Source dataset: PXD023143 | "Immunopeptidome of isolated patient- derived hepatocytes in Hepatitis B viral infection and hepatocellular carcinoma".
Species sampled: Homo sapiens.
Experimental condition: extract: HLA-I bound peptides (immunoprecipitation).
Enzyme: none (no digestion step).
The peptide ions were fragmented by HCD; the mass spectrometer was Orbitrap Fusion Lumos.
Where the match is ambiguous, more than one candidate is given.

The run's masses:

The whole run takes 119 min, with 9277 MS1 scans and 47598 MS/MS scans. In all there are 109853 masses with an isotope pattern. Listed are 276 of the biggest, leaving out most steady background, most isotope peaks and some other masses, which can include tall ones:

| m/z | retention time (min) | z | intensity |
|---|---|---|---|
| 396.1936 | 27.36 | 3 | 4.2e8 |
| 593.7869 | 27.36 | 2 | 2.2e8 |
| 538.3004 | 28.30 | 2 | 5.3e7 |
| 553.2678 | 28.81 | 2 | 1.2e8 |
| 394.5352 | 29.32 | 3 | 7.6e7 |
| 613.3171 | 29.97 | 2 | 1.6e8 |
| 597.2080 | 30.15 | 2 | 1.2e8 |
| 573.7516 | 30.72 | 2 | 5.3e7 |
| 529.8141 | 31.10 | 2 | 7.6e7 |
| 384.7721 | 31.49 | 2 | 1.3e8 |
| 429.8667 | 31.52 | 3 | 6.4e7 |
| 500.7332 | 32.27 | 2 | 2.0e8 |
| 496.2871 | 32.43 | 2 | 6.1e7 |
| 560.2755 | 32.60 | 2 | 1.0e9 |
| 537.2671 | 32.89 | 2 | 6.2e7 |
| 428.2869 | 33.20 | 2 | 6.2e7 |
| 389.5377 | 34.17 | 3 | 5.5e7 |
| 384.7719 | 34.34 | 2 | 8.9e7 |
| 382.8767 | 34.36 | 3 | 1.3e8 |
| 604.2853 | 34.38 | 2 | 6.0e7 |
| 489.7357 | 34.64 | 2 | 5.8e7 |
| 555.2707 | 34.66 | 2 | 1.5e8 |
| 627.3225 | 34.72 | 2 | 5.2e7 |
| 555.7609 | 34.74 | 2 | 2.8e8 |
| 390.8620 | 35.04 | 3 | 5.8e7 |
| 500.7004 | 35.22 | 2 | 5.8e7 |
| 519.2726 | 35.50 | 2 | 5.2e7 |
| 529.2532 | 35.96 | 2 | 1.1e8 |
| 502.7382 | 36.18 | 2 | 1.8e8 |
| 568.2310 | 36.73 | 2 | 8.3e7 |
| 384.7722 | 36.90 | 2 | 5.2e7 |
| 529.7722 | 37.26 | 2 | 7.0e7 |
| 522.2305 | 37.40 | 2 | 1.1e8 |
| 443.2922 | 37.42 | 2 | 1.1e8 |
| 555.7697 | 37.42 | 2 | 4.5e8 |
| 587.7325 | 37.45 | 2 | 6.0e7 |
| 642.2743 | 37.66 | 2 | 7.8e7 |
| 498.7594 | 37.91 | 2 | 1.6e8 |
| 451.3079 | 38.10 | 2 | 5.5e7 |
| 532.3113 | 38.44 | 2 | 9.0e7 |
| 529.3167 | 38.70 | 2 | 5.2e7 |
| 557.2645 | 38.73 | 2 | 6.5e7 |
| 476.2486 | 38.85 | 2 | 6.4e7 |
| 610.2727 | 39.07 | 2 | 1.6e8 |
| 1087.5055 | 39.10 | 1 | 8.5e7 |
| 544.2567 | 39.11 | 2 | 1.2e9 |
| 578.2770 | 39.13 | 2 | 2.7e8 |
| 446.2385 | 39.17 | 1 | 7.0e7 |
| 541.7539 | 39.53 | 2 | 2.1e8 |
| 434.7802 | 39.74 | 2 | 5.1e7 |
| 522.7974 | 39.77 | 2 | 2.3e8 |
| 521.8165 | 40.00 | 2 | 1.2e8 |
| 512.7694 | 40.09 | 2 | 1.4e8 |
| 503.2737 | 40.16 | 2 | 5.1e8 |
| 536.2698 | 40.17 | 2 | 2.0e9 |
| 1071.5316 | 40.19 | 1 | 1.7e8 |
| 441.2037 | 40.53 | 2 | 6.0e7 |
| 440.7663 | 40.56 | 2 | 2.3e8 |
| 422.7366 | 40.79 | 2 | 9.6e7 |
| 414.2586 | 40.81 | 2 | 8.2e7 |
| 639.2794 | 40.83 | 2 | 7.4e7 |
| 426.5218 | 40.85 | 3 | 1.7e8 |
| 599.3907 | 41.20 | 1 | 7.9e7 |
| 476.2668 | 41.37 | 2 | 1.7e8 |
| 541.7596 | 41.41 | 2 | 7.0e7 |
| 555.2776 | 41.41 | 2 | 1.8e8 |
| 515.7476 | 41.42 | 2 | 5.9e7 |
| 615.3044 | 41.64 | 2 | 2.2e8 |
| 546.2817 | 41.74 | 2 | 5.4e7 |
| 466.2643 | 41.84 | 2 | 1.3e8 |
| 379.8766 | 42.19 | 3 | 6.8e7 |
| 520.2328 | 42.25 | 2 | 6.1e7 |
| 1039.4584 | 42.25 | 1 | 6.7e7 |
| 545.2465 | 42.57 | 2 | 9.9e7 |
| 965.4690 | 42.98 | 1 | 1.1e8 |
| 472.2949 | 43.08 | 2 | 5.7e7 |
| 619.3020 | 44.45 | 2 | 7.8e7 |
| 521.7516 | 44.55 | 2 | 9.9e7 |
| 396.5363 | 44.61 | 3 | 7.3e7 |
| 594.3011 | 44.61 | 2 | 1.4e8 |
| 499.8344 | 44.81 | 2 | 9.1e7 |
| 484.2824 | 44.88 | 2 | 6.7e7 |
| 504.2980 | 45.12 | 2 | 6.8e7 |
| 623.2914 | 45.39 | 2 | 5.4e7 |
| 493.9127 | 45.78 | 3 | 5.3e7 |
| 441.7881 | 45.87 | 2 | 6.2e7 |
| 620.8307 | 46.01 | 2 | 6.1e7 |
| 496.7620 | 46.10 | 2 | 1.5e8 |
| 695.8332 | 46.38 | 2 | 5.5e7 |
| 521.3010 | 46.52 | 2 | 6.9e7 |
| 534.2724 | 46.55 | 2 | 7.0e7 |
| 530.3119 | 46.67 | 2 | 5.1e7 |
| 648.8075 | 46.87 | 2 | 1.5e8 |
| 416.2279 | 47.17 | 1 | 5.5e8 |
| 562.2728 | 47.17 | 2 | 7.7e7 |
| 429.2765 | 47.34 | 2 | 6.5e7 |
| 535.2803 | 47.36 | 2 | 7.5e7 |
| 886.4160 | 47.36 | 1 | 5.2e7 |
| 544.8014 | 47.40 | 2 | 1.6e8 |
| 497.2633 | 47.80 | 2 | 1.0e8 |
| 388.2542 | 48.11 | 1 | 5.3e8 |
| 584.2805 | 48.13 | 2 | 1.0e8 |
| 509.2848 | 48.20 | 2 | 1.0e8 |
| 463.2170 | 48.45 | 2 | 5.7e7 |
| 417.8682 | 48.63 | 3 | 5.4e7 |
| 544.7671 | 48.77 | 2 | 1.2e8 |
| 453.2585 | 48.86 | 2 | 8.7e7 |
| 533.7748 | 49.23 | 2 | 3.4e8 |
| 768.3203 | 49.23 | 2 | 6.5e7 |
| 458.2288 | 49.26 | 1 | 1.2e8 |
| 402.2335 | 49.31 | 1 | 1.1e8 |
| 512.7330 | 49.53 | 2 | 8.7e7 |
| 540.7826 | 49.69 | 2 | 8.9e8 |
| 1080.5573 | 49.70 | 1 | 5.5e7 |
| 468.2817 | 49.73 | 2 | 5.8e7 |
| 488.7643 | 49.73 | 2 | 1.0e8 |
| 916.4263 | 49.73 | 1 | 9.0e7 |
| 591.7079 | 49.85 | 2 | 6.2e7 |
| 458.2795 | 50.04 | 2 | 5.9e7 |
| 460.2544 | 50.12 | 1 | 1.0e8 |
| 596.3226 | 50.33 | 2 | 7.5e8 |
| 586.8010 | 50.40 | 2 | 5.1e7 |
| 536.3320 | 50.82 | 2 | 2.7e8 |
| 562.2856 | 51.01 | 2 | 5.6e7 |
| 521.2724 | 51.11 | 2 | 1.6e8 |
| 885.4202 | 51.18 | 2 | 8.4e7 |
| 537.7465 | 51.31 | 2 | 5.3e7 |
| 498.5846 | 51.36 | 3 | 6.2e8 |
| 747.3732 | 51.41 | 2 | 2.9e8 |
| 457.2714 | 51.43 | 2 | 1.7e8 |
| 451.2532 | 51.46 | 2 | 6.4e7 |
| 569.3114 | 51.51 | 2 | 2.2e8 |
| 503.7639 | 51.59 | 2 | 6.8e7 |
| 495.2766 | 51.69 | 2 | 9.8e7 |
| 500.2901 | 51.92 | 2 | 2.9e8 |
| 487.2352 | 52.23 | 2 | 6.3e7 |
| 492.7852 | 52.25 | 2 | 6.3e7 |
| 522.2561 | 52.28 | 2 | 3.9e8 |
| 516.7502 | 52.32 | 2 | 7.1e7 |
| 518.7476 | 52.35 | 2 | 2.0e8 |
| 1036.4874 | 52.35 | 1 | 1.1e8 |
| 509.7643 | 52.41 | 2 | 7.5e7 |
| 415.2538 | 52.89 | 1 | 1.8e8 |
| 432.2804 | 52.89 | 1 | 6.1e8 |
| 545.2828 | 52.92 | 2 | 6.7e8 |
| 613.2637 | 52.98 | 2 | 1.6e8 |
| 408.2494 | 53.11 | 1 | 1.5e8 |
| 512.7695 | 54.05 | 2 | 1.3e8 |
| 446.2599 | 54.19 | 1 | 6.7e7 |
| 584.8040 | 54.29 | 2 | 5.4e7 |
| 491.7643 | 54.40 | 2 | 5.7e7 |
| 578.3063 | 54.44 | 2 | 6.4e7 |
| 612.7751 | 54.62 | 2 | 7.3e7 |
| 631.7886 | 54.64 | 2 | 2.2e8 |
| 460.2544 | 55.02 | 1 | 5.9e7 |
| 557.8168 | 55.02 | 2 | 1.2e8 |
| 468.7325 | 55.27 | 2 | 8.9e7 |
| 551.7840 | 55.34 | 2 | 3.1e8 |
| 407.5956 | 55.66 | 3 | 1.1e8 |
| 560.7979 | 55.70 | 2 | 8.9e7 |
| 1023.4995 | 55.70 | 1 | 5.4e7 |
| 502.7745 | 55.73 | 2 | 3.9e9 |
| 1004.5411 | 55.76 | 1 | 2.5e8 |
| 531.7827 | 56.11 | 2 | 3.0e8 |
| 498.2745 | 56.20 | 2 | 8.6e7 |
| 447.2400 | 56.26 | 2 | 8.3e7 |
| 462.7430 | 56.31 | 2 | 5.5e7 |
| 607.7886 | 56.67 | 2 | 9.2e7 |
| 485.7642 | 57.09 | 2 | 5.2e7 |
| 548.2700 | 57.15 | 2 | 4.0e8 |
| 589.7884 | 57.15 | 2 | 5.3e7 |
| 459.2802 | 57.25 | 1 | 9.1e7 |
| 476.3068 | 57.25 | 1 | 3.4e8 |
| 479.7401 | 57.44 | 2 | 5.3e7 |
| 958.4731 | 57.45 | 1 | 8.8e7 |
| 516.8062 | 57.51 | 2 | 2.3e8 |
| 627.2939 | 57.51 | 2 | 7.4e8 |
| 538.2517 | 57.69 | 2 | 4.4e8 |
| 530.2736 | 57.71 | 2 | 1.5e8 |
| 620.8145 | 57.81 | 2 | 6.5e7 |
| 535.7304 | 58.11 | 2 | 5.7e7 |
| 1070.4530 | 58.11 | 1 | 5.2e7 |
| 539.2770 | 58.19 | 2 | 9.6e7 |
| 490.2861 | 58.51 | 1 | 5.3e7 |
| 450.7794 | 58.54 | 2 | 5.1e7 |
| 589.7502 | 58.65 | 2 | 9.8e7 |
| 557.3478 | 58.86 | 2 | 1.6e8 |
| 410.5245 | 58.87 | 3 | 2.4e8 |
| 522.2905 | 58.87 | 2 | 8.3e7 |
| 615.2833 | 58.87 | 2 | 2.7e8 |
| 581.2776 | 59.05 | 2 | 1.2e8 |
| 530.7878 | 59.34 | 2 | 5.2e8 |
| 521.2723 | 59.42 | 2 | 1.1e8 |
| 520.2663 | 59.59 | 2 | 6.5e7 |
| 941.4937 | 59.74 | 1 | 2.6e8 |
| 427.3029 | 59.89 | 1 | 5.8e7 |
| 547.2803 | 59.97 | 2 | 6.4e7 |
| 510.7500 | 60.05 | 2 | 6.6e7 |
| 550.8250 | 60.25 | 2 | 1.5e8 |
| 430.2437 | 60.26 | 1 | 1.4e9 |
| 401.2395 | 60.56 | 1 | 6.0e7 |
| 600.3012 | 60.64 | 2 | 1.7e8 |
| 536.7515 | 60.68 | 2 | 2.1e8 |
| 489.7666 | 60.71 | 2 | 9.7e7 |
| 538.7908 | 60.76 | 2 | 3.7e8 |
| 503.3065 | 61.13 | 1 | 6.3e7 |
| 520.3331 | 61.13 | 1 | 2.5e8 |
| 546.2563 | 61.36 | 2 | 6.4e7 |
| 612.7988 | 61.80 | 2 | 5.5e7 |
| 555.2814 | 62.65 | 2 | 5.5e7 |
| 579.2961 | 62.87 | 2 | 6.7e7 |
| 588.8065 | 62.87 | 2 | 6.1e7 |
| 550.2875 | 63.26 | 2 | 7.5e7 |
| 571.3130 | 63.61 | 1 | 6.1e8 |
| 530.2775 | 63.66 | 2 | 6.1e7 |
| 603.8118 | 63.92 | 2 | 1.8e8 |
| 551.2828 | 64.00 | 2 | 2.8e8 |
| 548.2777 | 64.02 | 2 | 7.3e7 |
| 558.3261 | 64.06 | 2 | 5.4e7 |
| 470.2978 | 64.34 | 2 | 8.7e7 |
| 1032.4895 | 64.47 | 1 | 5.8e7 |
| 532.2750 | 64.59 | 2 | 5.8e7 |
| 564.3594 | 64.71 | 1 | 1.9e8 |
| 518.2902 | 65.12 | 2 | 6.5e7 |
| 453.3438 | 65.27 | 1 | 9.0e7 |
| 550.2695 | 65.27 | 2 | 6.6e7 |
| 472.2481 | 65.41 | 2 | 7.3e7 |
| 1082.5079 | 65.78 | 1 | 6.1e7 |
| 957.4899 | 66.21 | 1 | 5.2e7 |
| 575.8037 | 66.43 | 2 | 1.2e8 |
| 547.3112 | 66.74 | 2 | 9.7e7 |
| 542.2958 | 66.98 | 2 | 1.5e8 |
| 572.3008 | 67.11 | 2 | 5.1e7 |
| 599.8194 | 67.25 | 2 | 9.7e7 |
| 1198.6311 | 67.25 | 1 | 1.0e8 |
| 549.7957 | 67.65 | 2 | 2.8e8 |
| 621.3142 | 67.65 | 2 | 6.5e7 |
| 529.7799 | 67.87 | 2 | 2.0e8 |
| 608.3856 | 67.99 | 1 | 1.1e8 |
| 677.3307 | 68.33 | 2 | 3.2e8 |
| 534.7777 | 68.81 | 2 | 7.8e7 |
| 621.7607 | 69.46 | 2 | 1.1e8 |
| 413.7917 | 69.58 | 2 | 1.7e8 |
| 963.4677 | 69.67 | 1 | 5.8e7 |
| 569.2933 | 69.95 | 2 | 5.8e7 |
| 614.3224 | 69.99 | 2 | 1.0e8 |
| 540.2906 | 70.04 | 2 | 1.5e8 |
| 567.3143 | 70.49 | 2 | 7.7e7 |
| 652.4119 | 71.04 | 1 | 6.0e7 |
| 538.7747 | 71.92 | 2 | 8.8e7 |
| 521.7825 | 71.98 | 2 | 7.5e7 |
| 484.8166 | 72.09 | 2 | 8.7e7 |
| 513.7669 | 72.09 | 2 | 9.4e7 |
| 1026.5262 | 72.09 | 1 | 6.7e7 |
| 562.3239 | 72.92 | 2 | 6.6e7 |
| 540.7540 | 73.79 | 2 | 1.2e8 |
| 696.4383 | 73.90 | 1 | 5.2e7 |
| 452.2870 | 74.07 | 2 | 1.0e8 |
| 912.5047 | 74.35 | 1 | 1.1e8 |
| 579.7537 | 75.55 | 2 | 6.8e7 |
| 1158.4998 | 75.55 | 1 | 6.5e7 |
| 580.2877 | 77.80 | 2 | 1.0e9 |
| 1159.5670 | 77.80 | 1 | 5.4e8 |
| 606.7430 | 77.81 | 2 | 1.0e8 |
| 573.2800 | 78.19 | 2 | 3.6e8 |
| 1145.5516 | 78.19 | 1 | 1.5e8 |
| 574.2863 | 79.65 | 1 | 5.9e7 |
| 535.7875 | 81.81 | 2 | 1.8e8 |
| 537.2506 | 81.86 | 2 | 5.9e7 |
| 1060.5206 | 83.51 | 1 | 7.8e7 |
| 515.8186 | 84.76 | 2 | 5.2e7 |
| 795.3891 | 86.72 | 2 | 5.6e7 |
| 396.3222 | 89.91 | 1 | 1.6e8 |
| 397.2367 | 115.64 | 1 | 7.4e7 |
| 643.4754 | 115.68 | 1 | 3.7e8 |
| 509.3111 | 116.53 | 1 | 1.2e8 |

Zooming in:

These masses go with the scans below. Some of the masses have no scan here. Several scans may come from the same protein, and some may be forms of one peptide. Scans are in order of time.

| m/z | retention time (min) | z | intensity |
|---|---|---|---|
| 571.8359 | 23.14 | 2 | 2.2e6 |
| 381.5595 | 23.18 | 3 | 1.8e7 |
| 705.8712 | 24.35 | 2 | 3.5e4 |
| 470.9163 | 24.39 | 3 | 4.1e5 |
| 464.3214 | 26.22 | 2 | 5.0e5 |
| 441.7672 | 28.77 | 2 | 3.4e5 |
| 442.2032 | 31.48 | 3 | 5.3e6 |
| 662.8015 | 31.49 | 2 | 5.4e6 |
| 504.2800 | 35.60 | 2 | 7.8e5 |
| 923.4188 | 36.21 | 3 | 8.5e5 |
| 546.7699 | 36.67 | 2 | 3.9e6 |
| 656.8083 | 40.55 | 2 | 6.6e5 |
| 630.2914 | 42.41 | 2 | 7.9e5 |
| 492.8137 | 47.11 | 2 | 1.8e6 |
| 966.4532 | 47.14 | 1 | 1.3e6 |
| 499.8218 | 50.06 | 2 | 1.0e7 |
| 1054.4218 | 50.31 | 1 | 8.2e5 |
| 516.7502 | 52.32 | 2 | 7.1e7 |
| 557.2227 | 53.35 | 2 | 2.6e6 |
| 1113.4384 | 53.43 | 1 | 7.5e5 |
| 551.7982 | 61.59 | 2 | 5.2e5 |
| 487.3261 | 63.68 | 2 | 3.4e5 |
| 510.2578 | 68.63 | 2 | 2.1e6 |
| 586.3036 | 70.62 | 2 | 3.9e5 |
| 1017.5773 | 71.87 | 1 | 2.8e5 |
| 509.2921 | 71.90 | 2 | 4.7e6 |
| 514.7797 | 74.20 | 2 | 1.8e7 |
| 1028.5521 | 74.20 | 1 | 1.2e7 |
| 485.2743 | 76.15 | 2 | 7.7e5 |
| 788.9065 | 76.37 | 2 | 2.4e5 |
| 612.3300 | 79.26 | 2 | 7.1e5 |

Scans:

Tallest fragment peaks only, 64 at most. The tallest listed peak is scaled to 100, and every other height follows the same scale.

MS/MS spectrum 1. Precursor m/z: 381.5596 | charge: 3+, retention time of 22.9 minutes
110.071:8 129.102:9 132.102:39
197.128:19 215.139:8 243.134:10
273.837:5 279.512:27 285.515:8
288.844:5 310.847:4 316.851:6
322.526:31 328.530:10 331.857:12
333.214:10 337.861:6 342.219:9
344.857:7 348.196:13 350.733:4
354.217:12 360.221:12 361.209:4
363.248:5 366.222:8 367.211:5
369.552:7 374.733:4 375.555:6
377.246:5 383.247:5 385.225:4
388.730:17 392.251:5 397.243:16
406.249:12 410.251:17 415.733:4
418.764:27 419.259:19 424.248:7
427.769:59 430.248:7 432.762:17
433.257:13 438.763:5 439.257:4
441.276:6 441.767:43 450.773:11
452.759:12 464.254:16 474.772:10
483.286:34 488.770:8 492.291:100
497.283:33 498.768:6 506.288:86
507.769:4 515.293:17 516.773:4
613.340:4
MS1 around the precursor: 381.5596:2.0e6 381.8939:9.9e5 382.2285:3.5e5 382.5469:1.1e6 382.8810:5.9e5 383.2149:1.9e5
Best hit: ELRKRQAEL - high
Annotation:
- y_1, 132.102
- y_7(2+), 450.773
- b_2, 243.134
- b_5(2+), 342.219
- b_6(2+), 406.249
- b_7(2+), 441.767
- b_8(2+), 506.288
- b_5-H2O(2+), 333.214
- b_6-H2O(2+), 397.243
- b_7-H2O(2+), 432.762
- b_7-NH3(2+), 433.257
- b_8-H2O(2+), 497.283
- a_2, 215.139
- prec-H2O(3+), 375.555

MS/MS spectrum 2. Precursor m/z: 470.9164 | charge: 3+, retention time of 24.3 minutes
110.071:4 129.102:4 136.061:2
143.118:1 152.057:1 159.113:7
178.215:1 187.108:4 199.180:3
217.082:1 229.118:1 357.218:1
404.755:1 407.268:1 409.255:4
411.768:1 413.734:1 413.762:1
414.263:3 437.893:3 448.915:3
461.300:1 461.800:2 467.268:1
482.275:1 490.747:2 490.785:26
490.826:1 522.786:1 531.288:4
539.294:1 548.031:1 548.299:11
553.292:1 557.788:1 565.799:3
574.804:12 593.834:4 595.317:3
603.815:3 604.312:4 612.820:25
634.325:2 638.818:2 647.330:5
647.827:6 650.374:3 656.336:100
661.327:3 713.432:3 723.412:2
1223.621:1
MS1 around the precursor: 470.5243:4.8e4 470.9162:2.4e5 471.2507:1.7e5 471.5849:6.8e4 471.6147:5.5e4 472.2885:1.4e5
Best hit: VSEDTRKGTVRY - very high
Annotation:
- y_5, 595.317
- y_6, 723.412
- y_8(2+), 490.785
- y_9(2+), 548.299
- y_10(2+), 612.820
- y_11(2+), 656.336
- y_11(3+), 437.893
- b_2, 187.108
- y_8-NH3(2+), 482.275
- y_9-H2O(2+), 539.294
- y_10-H2O(2+), 603.815
- y_10-NH3(2+), 604.312
- y_11-H2O(2+), 647.330
- y_11-NH3(2+), 647.827
- a_2, 159.113
- internal SE, 217.082

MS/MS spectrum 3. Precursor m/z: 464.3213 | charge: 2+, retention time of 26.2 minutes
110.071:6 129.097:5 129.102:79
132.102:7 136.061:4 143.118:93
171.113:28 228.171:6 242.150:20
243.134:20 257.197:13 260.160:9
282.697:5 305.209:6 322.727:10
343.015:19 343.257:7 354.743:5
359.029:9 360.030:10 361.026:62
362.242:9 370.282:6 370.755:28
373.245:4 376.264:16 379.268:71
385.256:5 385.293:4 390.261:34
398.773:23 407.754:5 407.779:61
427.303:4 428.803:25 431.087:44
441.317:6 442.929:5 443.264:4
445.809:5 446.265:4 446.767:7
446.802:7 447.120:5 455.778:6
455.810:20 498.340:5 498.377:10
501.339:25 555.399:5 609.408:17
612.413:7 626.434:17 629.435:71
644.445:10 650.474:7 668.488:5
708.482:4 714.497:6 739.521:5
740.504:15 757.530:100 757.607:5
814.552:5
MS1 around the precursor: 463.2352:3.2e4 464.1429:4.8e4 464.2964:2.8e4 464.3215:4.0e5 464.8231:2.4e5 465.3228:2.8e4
Best hit: AVKKKLQL - very high
Annotation:
- y_1, 132.102
- y_2, 260.160
- y_3, 373.245
- y_4, 501.339
- y_5, 629.435
- y_6, 757.530
- y_6(2+), 379.268
- y_7(2+), 428.803
- b_2, 171.113
- b_4, 427.303
- b_5, 555.399
- b_6, 668.488
- b_7(2+), 398.773
- y_2-H2O, 242.150
- y_2-NH3, 243.134
- y_5-NH3, 612.413
- y_6-NH3, 740.504
- y_6-NH3(2+), 370.755
- b_6-H2O, 650.474
- b_7-NH3(2+), 390.261
- a_2, 143.118
- prec-NH3(2+), 455.810
- internal VK, 228.171
- internal KK, 257.197
- internal KKL, 370.282
- internal KKK, 385.293
- internal KKLQ, 498.340
- internal KKKL, 498.377

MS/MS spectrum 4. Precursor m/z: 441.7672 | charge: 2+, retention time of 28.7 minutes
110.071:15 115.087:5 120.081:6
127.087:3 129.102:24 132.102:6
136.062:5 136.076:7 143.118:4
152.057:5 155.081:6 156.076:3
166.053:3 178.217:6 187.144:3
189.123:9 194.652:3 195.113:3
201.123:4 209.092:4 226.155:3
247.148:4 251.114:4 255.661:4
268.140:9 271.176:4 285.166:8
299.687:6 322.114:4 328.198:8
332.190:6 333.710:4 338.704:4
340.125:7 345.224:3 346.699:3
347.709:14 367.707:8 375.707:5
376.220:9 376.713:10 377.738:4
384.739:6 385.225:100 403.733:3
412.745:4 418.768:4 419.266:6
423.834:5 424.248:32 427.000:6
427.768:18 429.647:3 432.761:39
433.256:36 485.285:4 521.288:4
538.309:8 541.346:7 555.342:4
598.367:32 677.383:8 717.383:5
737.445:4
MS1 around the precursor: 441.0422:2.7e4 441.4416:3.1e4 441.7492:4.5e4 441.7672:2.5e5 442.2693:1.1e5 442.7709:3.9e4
Best hit: QRGPVRGI - very high
Annotation:
- y_1, 132.102
- y_2, 189.123
- y_3, 345.224
- y_5, 541.346
- y_5(2+), 271.176
- y_6, 598.367
- y_6(2+), 299.687
- y_7(2+), 377.738
- b_2, 285.166
- b_5, 538.309
- b_6(2+), 347.709
- b_7(2+), 376.220
- y_3-NH3, 328.198
- y_7-NH3, 737.445
- b_2-NH3, 268.140
- b_5-NH3, 521.288
- b_6-NH3, 677.383
- b_6-H2O(2+), 338.704
- b_7-NH3(2+), 367.707
- prec-H2O(2+), 432.761
- prec-NH3(2+), 433.256

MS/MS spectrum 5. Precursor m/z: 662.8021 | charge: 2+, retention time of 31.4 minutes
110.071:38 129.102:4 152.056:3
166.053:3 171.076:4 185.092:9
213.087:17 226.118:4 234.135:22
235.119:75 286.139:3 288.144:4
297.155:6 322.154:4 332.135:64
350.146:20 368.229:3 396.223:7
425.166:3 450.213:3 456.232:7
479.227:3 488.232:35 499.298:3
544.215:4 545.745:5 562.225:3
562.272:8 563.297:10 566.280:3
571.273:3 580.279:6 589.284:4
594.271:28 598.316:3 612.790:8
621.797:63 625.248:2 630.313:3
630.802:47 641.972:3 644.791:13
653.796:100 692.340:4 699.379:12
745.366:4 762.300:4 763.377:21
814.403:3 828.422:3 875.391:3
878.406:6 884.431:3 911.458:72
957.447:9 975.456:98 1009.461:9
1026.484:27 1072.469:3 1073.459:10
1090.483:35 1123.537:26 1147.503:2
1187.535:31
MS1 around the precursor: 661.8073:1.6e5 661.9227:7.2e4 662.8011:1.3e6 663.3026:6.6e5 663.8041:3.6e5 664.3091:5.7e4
Best hit: HPDPDAELQRM(ox) - very high
Annotation:
- y_1, 166.053
- y_2, 322.154
- y_3, 450.213
- y_4, 563.297
- y_5, 692.340
- y_6, 763.377
- y_7, 878.406
- y_8, 975.456
- y_8(2+), 488.232
- y_9, 1090.483
- y_9(2+), 545.745
- y_10, 1187.535
- y_10(2+), 594.271
- b_2, 235.119
- b_3, 350.146
- b_5, 562.225
- b_7, 762.300
- b_8, 875.391
- b_10(2+), 580.279
- y_4-CH4SO, 499.298
- y_6-CH4SO, 699.379
- y_6-H2O, 745.366
- y_7-CH4SO, 814.403
- y_8-CH4SO, 911.458
- y_8-H2O, 957.447
- y_8-CH4SO(2+), 456.232
- y_8-H2O(2+), 479.227
- y_9-CH4SO, 1026.484
- y_9-H2O, 1072.469
- y_9-NH3, 1073.459
- y_10-CH4SO, 1123.537
- y_10-CH4SO(2+), 562.272
- b_3-H2O, 332.135
- b_5-H2O, 544.215
- b_10-H2O(2+), 571.273
- prec-CH4SO(2+), 630.802
- prec-H2O(2+), 653.796
- internal PD-CO, 185.092
- internal PD, 213.087
- internal PDPD, 425.166
- internal PDPDAE, 625.248
- Imm-H, 110.071

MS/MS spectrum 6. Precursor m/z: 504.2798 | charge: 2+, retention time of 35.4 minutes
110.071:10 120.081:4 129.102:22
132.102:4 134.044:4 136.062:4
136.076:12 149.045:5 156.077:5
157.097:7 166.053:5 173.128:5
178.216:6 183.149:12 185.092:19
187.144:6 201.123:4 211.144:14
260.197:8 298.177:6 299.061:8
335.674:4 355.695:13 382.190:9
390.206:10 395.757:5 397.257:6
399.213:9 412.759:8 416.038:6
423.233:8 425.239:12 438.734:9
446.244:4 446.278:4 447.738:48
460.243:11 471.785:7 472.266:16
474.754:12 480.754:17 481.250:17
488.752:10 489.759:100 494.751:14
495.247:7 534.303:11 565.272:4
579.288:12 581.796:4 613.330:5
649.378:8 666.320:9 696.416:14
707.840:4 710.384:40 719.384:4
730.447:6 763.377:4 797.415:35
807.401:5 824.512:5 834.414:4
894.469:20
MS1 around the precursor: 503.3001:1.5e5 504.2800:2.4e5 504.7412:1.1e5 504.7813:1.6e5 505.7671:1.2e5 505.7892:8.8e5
Best hit: LPSPSEHKL - very high
Annotation:
- y_1, 132.102
- y_2, 260.197
- y_3, 397.257
- y_5, 613.330
- y_6, 710.384
- y_6(2+), 355.695
- y_7, 797.415
- y_7(2+), 399.213
- y_8, 894.469
- y_8(2+), 447.738
- b_2, 211.144
- b_3, 298.177
- b_8(2+), 438.734
- y_7-H2O(2+), 390.206
- a_2, 183.149
- internal PSEHK, 579.288
- Imm-H, 110.071

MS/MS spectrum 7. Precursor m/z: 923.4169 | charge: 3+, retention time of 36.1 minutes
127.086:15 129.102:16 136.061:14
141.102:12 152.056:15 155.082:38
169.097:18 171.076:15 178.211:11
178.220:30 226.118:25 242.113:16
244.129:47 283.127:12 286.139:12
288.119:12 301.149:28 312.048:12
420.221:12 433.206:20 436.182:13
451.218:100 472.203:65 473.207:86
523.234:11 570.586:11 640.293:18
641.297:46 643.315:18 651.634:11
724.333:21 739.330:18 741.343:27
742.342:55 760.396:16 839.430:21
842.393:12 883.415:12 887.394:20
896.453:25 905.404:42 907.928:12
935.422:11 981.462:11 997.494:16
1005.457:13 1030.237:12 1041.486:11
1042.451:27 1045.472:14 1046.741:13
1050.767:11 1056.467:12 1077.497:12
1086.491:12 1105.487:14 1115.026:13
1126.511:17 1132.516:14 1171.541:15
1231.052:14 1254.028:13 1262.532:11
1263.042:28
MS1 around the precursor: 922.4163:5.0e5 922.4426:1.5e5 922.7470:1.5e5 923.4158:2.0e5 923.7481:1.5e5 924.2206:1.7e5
Best hit: not identified
Several fragments fit a peptide of similar m/z: PSTGEPATY (1+, m/z 922.42): y_2 283.127, b_3 286.139, y_4 451.218, b_5 472.203, b_7 640.293, b_8 741.343

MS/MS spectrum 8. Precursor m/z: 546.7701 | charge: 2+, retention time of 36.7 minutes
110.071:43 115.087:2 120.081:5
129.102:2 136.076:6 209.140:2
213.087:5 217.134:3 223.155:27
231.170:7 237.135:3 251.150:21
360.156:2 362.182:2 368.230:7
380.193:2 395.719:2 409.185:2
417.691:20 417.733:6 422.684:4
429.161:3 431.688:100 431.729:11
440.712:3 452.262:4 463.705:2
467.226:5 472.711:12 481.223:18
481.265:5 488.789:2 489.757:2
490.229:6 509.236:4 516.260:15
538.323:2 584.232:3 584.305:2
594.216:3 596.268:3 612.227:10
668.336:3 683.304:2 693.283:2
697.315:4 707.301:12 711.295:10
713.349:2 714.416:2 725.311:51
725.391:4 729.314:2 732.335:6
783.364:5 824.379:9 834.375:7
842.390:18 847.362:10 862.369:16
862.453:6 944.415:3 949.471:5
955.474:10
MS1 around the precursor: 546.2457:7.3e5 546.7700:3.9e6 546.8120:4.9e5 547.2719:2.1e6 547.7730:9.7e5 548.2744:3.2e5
Best hit: HIEESEHVL - very high
Annotation:
- y_2, 231.170
- y_3, 368.230
- y_5, 584.305
- y_6, 713.349
- y_7, 842.390
- y_8, 955.474
- b_2, 251.150
- b_3, 380.193
- b_4, 509.236
- b_5, 596.268
- b_6, 725.311
- b_7, 862.369
- b_7(2+), 431.688
- b_8(2+), 481.223
- y_7-H2O, 824.379
- b_3-H2O, 362.182
- b_6-H2O, 707.301
- b_7-H2O(2+), 422.684
- a_2, 223.155
- a_6, 697.315
- a_7, 834.375
- internal HV-CO, 209.140
- internal HV, 237.135
- Imm-H, 110.071

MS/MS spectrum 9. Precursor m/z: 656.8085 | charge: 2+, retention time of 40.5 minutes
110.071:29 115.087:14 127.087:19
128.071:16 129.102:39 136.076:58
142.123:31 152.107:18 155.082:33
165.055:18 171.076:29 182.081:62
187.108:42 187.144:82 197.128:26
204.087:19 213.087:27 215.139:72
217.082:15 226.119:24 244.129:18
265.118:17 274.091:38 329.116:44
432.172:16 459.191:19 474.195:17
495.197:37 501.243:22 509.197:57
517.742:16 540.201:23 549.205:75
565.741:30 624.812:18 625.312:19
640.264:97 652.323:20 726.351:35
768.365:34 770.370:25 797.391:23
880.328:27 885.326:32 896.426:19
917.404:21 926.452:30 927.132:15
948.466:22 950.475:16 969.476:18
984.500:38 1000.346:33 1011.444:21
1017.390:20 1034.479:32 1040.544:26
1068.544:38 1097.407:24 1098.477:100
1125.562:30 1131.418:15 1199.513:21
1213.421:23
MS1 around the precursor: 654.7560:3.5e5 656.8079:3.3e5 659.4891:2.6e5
Best hit: LTSDQKPDVM(ox)Y - very high
Annotation:
- y_1, 182.081
- y_2, 329.116
- y_5, 640.264
- y_6, 768.365
- y_7, 896.426
- y_8, 1011.444
- y_9, 1098.477
- b_2, 215.139
- b_9, 984.500
- y_2-CH4SO, 265.118
- y_9-CH4SO, 1034.479
- b_2-H2O, 197.128
- a_2, 187.144
- prec-CH4SO(2+), 624.812
- internal TSDQ, 432.172
- internal PDVM(ox), 459.191
- Imm-Y, 136.076
- prec-CH4SO(2+) M+1, 625.312

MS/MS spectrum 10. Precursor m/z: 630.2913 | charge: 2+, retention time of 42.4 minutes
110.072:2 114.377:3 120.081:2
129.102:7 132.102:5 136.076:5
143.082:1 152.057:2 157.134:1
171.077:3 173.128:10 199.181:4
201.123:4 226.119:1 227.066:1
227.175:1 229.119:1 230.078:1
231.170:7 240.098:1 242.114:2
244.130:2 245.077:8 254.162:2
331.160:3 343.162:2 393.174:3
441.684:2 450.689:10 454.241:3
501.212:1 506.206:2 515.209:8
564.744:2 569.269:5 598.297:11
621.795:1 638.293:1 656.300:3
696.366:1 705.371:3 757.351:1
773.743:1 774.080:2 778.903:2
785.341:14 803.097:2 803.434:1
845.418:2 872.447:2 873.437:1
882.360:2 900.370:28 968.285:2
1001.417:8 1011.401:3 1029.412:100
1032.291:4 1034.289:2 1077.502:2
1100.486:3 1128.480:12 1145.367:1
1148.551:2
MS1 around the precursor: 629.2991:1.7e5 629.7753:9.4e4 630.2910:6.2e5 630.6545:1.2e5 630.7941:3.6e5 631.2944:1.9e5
Best hit: RPAEDSEDEVL - very high
Annotation:
- y_1, 132.102
- y_2, 231.170
- b_2, 254.162
- b_4, 454.241
- b_5, 569.269
- b_6, 656.300
- b_7, 785.341
- b_7(2+), 393.174
- b_8, 900.370
- b_8(2+), 450.689
- b_9, 1029.412
- b_9(2+), 515.209
- b_10, 1128.480
- b_10(2+), 564.744
- b_6-H2O, 638.293
- b_8-H2O, 882.360
- b_8-H2O(2+), 441.684
- b_9-H2O, 1011.401
- b_9-H2O(2+), 506.206
- a_7, 757.351
- a_9, 1001.417
- a_10, 1100.486
- internal EV-CO, 201.123
- internal ED-H2O, 227.066
- internal EV, 229.119
- internal ED, 245.077

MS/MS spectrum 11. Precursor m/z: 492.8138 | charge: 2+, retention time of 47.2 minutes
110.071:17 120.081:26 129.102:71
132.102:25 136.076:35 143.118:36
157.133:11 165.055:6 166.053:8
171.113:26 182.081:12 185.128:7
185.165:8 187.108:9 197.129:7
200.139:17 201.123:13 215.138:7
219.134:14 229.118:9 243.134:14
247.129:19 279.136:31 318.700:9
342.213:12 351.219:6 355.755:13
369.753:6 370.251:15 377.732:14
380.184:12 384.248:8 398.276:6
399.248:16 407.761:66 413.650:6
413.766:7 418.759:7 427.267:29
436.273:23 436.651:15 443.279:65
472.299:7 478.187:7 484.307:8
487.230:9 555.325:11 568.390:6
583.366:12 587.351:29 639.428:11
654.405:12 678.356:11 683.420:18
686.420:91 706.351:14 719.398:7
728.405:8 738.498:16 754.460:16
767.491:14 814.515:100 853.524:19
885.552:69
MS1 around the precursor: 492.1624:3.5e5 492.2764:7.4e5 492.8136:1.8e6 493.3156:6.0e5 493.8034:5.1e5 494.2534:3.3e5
Best hit: VAKVRALDL - very high
Annotation:
- y_1, 132.102
- y_2, 247.129
- y_5, 587.351
- y_6, 686.420
- y_7, 814.515
- y_7(2+), 407.761
- y_8, 885.552
- y_8(2+), 443.279
- b_2, 171.113
- b_4, 398.276
- b_7, 738.498
- b_7(2+), 369.753
- b_8, 853.524
- b_8(2+), 427.267
- y_2-H2O, 229.118
- y_7-NH3(2+), 399.248
- a_2, 143.118
- internal AL-CO, 157.133
- internal AL, 185.128
- internal AK, 200.139

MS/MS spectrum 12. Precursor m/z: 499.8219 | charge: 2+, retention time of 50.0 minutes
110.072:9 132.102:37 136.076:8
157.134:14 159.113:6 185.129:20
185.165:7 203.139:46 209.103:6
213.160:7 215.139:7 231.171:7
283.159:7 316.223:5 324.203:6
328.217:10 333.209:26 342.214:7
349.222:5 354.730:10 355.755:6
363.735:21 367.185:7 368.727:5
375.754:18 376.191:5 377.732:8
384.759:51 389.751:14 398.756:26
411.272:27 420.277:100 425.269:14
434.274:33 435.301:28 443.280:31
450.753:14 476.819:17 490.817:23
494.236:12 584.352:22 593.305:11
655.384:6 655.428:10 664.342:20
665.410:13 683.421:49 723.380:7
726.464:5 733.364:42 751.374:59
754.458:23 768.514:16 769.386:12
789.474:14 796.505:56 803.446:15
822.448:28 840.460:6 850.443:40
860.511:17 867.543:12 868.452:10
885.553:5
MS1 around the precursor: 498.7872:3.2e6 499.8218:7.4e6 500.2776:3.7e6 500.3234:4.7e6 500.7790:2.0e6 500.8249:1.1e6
Best hit: EIRGKVLAL - high
Annotation:
- y_1, 132.102
- y_2, 203.139
- y_3, 316.223
- y_8(2+), 435.301
- b_5, 584.352
- b_6, 683.421
- b_6(2+), 342.214
- b_7, 796.505
- b_7(2+), 398.756
- b_8, 867.543
- b_8(2+), 434.274
- y_2-H2O, 185.129
- b_6-H2O, 665.410
- b_6-H2O(2+), 333.209
- b_7-H2O(2+), 389.751
- b_8-H2O(2+), 425.269
- a_2, 215.139
- a_6, 655.428
- a_7, 768.514
- prec-H2O(2+), 490.817

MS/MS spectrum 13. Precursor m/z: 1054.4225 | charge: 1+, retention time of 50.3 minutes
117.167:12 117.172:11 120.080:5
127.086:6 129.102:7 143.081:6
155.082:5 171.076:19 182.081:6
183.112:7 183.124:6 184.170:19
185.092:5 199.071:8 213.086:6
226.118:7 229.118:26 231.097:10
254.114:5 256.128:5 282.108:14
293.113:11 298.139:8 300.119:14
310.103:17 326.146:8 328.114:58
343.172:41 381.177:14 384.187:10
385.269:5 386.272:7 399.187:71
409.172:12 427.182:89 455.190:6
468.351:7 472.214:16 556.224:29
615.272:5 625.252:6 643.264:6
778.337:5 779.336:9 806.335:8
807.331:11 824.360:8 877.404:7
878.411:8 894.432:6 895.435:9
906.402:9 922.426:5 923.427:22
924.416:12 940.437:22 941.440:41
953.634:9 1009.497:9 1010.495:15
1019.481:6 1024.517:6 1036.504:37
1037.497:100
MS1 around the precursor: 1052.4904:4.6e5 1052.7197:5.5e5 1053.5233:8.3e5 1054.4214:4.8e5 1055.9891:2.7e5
Best hit: (pyro)-QSEVESTEY - very high
Annotation:
- y_1, 182.081
- b_2, 199.071
- b_3, 328.114
- b_4, 427.182
- b_5, 556.224
- y_2-H2O, 293.113
- b_4-H2O, 409.172
- b_6-H2O, 625.252
- a_2, 171.076
- a_3, 300.119
- a_4, 399.187

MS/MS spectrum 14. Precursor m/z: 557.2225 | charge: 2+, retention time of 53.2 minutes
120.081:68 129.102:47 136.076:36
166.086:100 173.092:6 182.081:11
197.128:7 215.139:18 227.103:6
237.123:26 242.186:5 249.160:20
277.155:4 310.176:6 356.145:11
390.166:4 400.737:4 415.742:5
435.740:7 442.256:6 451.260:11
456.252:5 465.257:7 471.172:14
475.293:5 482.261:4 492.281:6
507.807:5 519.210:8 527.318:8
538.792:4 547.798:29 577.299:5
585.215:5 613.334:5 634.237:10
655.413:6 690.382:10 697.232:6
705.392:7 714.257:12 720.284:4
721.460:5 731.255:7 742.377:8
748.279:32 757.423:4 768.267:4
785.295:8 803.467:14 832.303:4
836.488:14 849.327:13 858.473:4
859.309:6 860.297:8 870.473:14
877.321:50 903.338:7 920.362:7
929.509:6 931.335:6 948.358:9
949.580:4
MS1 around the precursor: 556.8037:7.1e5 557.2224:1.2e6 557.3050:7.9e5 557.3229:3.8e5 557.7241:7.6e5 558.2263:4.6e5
Best hit: YPEEDNEAF - very high
Annotation:
- y_1, 166.086
- y_2, 237.123
- b_3, 390.166
- b_4, 519.210
- b_5, 634.237
- b_6, 748.279
- b_7, 877.321
- b_8, 948.358
- b_6-NH3, 731.255
- b_7-H2O, 859.309
- b_7-NH3, 860.297
- b_8-NH3, 931.335
- a_6, 720.284
- a_7, 849.327
- a_8, 920.362
- internal PE, 227.103
- internal PEE, 356.145
- internal PEED, 471.172
- internal PEEDN, 585.215
- internal PEEDNE, 714.257
- Imm-F, 120.081
- Imm-Y, 136.076
Probable co-eluting peptide: YLDKGILKY (2+, m/z 556.82): y_1 182.081, b_2 277.155, y_2 310.176, b_5 577.299, b_6 690.382, y_6 721.460, b_7 803.467, y_7 836.488

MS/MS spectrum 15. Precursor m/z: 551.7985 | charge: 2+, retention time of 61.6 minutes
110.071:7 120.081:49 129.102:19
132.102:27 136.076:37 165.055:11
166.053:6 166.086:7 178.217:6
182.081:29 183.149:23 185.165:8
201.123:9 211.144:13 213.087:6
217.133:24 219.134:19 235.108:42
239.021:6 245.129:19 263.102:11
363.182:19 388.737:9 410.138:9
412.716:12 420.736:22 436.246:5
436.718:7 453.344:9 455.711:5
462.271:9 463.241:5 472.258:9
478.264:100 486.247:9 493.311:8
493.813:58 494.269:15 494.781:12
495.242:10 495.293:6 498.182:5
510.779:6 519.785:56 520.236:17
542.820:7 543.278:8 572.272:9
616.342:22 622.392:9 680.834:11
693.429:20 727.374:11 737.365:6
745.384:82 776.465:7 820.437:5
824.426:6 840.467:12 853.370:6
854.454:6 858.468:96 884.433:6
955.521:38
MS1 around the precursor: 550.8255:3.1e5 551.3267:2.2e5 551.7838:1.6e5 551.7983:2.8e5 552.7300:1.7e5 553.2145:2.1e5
Best hit: FPIENRDVL - very high
Annotation:
- y_1, 132.102
- y_5, 616.342
- y_6, 745.384
- y_7, 858.468
- y_8, 955.521
- y_8(2+), 478.264
- b_2, 245.129
- b_7(2+), 436.718
- b_8(2+), 486.247
- y_6-H2O, 727.374
- y_7-H2O(2+), 420.736
- a_2, 217.133
- internal PI-CO, 183.149
- internal PI, 211.144
- Imm-F, 120.081

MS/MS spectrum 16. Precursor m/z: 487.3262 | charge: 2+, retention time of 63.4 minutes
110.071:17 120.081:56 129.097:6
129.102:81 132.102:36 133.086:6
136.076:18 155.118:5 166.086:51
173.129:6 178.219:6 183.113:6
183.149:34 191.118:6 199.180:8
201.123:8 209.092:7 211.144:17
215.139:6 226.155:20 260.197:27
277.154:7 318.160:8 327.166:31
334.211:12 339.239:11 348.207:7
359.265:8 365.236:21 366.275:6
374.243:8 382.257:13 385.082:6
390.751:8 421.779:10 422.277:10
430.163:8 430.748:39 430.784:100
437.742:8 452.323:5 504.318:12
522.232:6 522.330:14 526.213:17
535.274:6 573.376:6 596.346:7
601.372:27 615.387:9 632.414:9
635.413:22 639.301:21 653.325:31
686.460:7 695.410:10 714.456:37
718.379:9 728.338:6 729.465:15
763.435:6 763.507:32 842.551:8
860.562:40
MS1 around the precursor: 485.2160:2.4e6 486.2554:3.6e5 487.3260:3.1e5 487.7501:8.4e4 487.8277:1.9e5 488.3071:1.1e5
Best hit: LPKLYVKL - very high
Annotation:
- y_1, 132.102
- y_2, 260.197
- y_3, 359.265
- y_4, 522.330
- y_5, 635.413
- y_6, 763.507
- y_6(2+), 382.257
- y_7, 860.562
- y_7(2+), 430.784
- b_2, 211.144
- b_3, 339.239
- b_4, 452.323
- b_5, 615.387
- b_6, 714.456
- b_7, 842.551
- b_7(2+), 421.779
- y_4-H2O, 504.318
- a_2, 183.149
- a_6, 686.460
- internal PK, 226.155
- internal LY, 277.154
- internal PKLYV, 601.372
- internal PKLYVK, 729.465
- Imm-Y, 136.076

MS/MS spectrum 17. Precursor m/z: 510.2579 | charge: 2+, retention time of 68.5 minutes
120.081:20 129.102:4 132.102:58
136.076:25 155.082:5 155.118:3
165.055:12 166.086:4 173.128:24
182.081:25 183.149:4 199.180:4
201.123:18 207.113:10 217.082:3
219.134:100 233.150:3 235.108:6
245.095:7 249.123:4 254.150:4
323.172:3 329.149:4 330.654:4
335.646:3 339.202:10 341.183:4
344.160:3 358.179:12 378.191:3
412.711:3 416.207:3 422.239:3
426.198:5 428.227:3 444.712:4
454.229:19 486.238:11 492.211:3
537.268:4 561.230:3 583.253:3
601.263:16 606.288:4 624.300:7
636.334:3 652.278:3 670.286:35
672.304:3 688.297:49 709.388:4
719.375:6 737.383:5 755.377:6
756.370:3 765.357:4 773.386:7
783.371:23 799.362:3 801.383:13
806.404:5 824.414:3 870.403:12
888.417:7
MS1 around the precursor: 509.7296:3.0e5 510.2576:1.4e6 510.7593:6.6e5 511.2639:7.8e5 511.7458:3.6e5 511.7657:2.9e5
Best hit: M(ox)PLQDSISL - very high
Annotation:
- y_1, 132.102
- y_2, 219.134
- b_2, 245.095
- b_3, 358.179
- b_4, 486.238
- b_5, 601.263
- b_6, 688.297
- b_7, 801.383
- b_8, 888.417
- y_2-H2O, 201.123
- b_4-CH4SO, 422.239
- b_5-CH4SO, 537.268
- b_5-H2O, 583.253
- b_6-CH4SO, 624.300
- b_6-H2O, 670.286
- b_7-CH4SO, 737.383
- b_7-H2O, 783.371
- b_8-CH4SO, 824.414
- b_8-H2O, 870.403
- a_7, 773.386
- internal PLQ, 339.202
- internal PLQD, 454.229

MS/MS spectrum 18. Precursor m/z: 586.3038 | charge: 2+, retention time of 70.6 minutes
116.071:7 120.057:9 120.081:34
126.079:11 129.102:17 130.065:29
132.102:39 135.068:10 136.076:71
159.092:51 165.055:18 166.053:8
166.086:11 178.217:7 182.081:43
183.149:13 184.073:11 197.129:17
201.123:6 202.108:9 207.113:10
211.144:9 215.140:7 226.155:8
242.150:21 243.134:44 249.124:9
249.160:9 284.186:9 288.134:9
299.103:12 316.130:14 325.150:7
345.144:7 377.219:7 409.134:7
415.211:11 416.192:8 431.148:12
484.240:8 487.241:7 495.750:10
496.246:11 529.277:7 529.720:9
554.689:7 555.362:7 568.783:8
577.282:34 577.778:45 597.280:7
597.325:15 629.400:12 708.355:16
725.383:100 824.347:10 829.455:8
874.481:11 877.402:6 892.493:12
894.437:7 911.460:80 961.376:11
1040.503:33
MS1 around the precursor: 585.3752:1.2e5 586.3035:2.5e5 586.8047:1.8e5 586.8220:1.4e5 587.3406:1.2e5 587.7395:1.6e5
Best hit: KPEELQWEL - very high
Annotation:
- y_1, 132.102
- b_2, 226.155
- b_4, 484.240
- b_5, 597.325
- b_6, 725.383
- b_7, 911.460
- b_8, 1040.503
- y_2-H2O, 243.134
- b_6-NH3, 708.355
- b_7-NH3, 894.437
- Imm-W, 159.092

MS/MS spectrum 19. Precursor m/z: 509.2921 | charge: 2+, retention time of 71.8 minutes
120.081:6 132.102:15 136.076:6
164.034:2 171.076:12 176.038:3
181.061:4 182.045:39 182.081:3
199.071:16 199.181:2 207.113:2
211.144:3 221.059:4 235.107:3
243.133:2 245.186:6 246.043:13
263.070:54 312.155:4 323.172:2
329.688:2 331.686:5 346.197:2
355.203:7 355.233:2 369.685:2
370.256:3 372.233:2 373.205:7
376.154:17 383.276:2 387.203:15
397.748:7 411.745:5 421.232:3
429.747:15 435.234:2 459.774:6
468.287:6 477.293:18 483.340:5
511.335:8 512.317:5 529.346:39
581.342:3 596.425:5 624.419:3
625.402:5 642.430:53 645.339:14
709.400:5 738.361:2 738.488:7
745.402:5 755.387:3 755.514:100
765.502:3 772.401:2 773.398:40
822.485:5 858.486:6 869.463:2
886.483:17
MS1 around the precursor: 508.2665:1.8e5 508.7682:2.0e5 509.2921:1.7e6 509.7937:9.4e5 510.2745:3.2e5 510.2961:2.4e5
Best hit: DM(ox)LIRQLL - very high
Annotation:
- y_1, 132.102
- y_2, 245.186
- y_4, 529.346
- y_5, 642.430
- y_6, 755.514
- b_2, 263.070
- b_3, 376.154
- b_5, 645.339
- b_5(2+), 323.172
- b_6, 773.398
- b_6(2+), 387.203
- b_7, 886.483
- y_3-H2O, 355.233
- y_4-H2O, 511.335
- y_4-NH3, 512.317
- y_5-NH3, 625.402
- y_6-NH3, 738.488
- b_2-CH4SO, 199.071
- b_3-CH4SO, 312.155
- b_5-CH4SO, 581.342
- b_6-CH4SO, 709.400
- b_6-H2O, 755.387
- b_7-CH4SO, 822.485
- b_7-NH3, 869.463
- b_7-NH3(2+), 435.234
- a_6, 745.402
- a_7, 858.486
- prec-CH4SO(2+), 477.293
- internal LIR, 383.276

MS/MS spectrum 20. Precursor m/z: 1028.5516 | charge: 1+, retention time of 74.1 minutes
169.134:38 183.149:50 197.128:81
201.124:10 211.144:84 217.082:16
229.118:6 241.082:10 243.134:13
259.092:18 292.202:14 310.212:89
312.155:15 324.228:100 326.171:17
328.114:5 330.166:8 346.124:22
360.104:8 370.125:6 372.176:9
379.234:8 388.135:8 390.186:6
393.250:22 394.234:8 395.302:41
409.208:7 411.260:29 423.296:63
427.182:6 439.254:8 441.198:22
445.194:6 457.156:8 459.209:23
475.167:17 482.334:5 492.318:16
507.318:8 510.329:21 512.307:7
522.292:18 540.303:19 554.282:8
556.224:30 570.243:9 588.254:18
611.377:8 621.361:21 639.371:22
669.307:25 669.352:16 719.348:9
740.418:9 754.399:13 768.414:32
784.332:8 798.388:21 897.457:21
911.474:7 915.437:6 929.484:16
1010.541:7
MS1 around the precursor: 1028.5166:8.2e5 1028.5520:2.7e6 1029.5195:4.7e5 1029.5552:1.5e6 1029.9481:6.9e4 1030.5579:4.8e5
Best hit: VPILSEEEL - very high
Annotation:
- y_3, 390.186
- y_6, 719.348
- y_8, 929.484
- b_2, 197.128
- b_3, 310.212
- b_4, 423.296
- b_5, 510.329
- b_6, 639.371
- b_7, 768.414
- b_8, 897.457
- y_2-H2O, 243.134
- y_3-H2O, 372.176
- y_5-H2O, 588.254
- y_8-H2O, 911.474
- b_5-H2O, 492.318
- b_6-H2O, 621.361
- a_2, 169.134
- a_4, 395.302
- a_5, 482.334
- a_6, 611.377
- a_7, 740.418
- prec-H2O, 1010.541
- internal LSE-H2O, 312.155
- internal PIL, 324.228
- internal SEE-H2O, 328.114
- internal LSE, 330.166
- internal SEE, 346.124
- internal EEE-H2O, 370.125
- internal EEE, 388.135
- internal PILS, 411.260
- internal LSEE, 459.209
- internal SEEE, 475.167
- internal PILSE, 540.303

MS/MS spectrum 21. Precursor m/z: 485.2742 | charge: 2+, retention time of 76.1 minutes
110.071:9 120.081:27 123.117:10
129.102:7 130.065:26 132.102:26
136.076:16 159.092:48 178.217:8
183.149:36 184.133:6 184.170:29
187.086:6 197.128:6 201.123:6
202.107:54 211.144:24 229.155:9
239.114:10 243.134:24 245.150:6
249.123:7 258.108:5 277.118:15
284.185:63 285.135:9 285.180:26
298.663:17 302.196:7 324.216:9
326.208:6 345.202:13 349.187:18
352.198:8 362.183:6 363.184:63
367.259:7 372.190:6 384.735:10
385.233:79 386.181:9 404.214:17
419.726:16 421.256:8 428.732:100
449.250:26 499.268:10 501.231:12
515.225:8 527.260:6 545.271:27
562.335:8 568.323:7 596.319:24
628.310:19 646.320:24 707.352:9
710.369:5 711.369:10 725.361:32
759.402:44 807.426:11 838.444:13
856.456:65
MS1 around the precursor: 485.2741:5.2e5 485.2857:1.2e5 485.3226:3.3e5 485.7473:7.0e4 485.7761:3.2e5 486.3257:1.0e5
Best hit: LPLTHFEL - very high
Annotation:
- y_1, 132.102
- y_4, 545.271
- y_5, 646.320
- y_6, 759.402
- y_7, 856.456
- y_7(2+), 428.732
- b_2, 211.144
- b_5, 562.335
- b_7, 838.444
- b_7(2+), 419.726
- y_2-H2O, 243.134
- y_4-H2O, 527.260
- y_5-H2O, 628.310
- a_2, 183.149
- internal LTH, 352.198
- internal THF, 386.181
- internal PLTH, 449.250
- internal LTHF, 499.268
- internal THFE, 515.225
- internal PLTHF, 596.319
- internal PLTHFE, 725.361
- Imm-H, 110.071
- Imm-F, 120.081

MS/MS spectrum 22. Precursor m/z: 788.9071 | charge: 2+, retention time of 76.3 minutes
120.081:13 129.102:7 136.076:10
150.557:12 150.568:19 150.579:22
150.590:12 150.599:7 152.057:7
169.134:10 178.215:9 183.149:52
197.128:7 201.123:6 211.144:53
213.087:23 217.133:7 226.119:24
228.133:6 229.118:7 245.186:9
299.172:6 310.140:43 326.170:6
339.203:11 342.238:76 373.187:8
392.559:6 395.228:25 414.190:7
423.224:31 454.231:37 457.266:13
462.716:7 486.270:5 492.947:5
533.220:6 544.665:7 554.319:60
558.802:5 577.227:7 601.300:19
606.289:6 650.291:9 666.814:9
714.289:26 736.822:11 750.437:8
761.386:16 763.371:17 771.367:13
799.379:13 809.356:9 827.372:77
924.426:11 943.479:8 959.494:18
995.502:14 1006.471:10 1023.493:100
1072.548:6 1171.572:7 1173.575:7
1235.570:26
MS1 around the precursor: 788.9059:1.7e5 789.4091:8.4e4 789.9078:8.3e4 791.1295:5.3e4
Best hit: IHSDM(ox)NLPVPDPIL - very high
Annotation:
- y_2, 245.186
- y_3, 342.238
- y_4, 457.266
- y_5, 554.319
- y_7, 750.437
- b_6, 714.289
- b_7, 827.372
- b_7(2+), 414.190
- b_8, 924.426
- b_8(2+), 462.716
- b_9, 1023.493
- b_11, 1235.570
- b_12(2+), 666.814
- b_6-CH4SO, 650.291
- b_7-CH4SO, 763.371
- b_7-H2O, 809.356
- b_9-CH4SO, 959.494
- b_9-NH3, 1006.471
- b_11-CH4SO, 1171.572
- a_7, 799.379
- a_9, 995.502
- internal PDP, 310.140
- internal DPI, 326.170
- internal PDPI, 423.224

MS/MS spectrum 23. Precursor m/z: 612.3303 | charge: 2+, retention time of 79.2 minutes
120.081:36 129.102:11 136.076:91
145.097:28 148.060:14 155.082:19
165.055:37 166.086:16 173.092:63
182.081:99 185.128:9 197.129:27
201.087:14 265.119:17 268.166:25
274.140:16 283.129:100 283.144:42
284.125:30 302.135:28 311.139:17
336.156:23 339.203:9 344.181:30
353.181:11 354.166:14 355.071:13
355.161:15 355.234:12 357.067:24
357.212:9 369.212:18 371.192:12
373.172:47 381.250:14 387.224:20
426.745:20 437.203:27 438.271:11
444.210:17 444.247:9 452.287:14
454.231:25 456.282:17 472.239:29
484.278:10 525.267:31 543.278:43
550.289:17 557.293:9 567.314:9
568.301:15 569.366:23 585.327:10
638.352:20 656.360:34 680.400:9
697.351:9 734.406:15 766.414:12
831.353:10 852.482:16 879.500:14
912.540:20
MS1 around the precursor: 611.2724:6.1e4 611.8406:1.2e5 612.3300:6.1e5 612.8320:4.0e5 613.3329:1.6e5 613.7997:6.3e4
Best hit: ATEAVAILTATY - very high
Annotation:
- y_1, 182.081
- y_2, 283.129
- y_3, 354.166
- y_5, 568.301
- b_2, 173.092
- b_3, 302.135
- b_4, 373.172
- b_5, 472.239
- b_6, 543.278
- b_7, 656.360
- y_2-H2O, 265.119
- y_3-H2O, 336.156
- y_4-H2O, 437.203
- y_5-H2O, 550.289
- y_7-H2O, 734.406
- b_2-H2O, 155.082
- b_3-H2O, 284.125
- b_4-H2O, 355.161
- b_5-H2O, 454.231
- b_6-H2O, 525.267
- b_7-H2O, 638.352
- b_9-H2O, 852.482
- a_2, 145.097
- a_3, 274.140
- a_5, 444.247
- internal AI, 185.128
- internal EA, 201.087
- internal AVAI, 355.234
- internal EAVA, 371.192
- internal LTAT, 387.224
- Imm-Y, 136.076

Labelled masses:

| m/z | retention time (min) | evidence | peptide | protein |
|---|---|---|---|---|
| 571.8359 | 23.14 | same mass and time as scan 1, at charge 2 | ELRKRQAEL | TADA3 |
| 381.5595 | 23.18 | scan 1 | ELRKRQAEL | TADA3 |
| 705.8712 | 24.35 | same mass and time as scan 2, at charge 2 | VSEDTRKGTVRY | NPLOC4 |
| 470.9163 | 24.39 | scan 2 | VSEDTRKGTVRY | NPLOC4 |
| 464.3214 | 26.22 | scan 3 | AVKKKLQL | VPS39 |
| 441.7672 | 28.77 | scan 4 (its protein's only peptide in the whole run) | QRGPVRGI | RPS17 (rests on one peptide) |
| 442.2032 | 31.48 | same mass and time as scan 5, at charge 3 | HPDPDAELQRM(ox) | RBM25 |
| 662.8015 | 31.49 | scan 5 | HPDPDAELQRM(ox) | RBM25 |
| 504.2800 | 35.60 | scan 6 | LPSPSEHKL | ARHGEF40 |
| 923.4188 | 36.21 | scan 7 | unassigned | - |
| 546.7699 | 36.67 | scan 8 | HIEESEHVL | VPS39 |
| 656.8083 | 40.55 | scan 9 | LTSDQKPDVM(ox)Y | PSMC4 |
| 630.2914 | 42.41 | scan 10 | RPAEDSEDEVL | TADA3 |
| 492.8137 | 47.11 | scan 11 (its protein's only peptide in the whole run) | VAKVRALDL | TBC1D2B (rests on one peptide) |
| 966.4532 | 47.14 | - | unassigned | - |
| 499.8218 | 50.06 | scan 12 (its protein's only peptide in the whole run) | EIRGKVLAL | PUM2 (rests on one peptide) |
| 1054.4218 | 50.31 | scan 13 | (pyro)-QSEVESTEY | CAPRIN1 |
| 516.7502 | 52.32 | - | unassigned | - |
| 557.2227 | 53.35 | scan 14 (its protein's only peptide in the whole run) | YPEEDNEAF | DENND4B (rests on one peptide) |
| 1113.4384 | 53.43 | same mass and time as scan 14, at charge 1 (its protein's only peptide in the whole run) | YPEEDNEAF | DENND4B (rests on one peptide) |
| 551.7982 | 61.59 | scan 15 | FPIENRDVL | NPLOC4 |
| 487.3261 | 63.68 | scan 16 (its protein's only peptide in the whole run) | LPKLYVKL | RPS26P11 (or a close relative) (rests on one peptide) |
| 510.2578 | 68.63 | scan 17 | M(ox)PLQDSISL | NPLOC4 |
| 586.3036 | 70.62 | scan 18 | KPEELQWEL | ARHGEF40 |
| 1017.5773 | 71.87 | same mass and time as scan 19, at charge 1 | DM(ox)LIRQLL | RBM25 |
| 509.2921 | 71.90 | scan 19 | DM(ox)LIRQLL | RBM25 |
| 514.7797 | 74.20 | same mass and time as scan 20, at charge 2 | VPILSEEEL | CAPRIN1 |
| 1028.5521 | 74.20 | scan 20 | VPILSEEEL | CAPRIN1 |
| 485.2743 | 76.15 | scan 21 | LPLTHFEL | PSMC4 |
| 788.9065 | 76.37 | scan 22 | IHSDM(ox)NLPVPDPIL | PSME3 |
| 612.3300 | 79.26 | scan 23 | ATEAVAILTATY | ANKH |

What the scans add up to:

- Scans 1 and 10: 2 peptides of Transcriptional adapter 3 (TADA3, O75528). These scans cover residues 333-343 and 345-353 of its 432 residues.
- Scans 2, 15 and 17: 3 peptides of Nuclear protein localization protein 4 homolog (NPLOC4, Q8TAT6). These scans cover residues 316-327, 471-479 and 519-527 of its 608 residues.
- Scans 3 and 8: 2 peptides of Vam6/Vps39-like protein (VPS39, Q96JC1). These scans cover residues 139-146 and 488-496 of its 886 residues.
- Scans 5 and 19: 2 peptides of RNA-binding protein 25 (RBM25, P49756). These scans cover residues 100-107 and 555-565 of its 843 residues.
- Scans 6 and 18: 2 peptides of Rho guanine nucleotide exchange factor 40 (ARHGEF40, Q8TER5). These scans cover residues 417-425 and 654-662 of its 1519 residues.
- Scans 9 and 21: 2 peptides of 26S proteasome regulatory subunit 6B (PSMC4, P43686). These scans cover residues 154-164 and 183-190 of its 418 residues.
- Scans 13 and 20: 2 peptides of Caprin-1 (CAPRIN1, Q14444). These scans cover residues 175-183 and 286-294 of its 709 residues.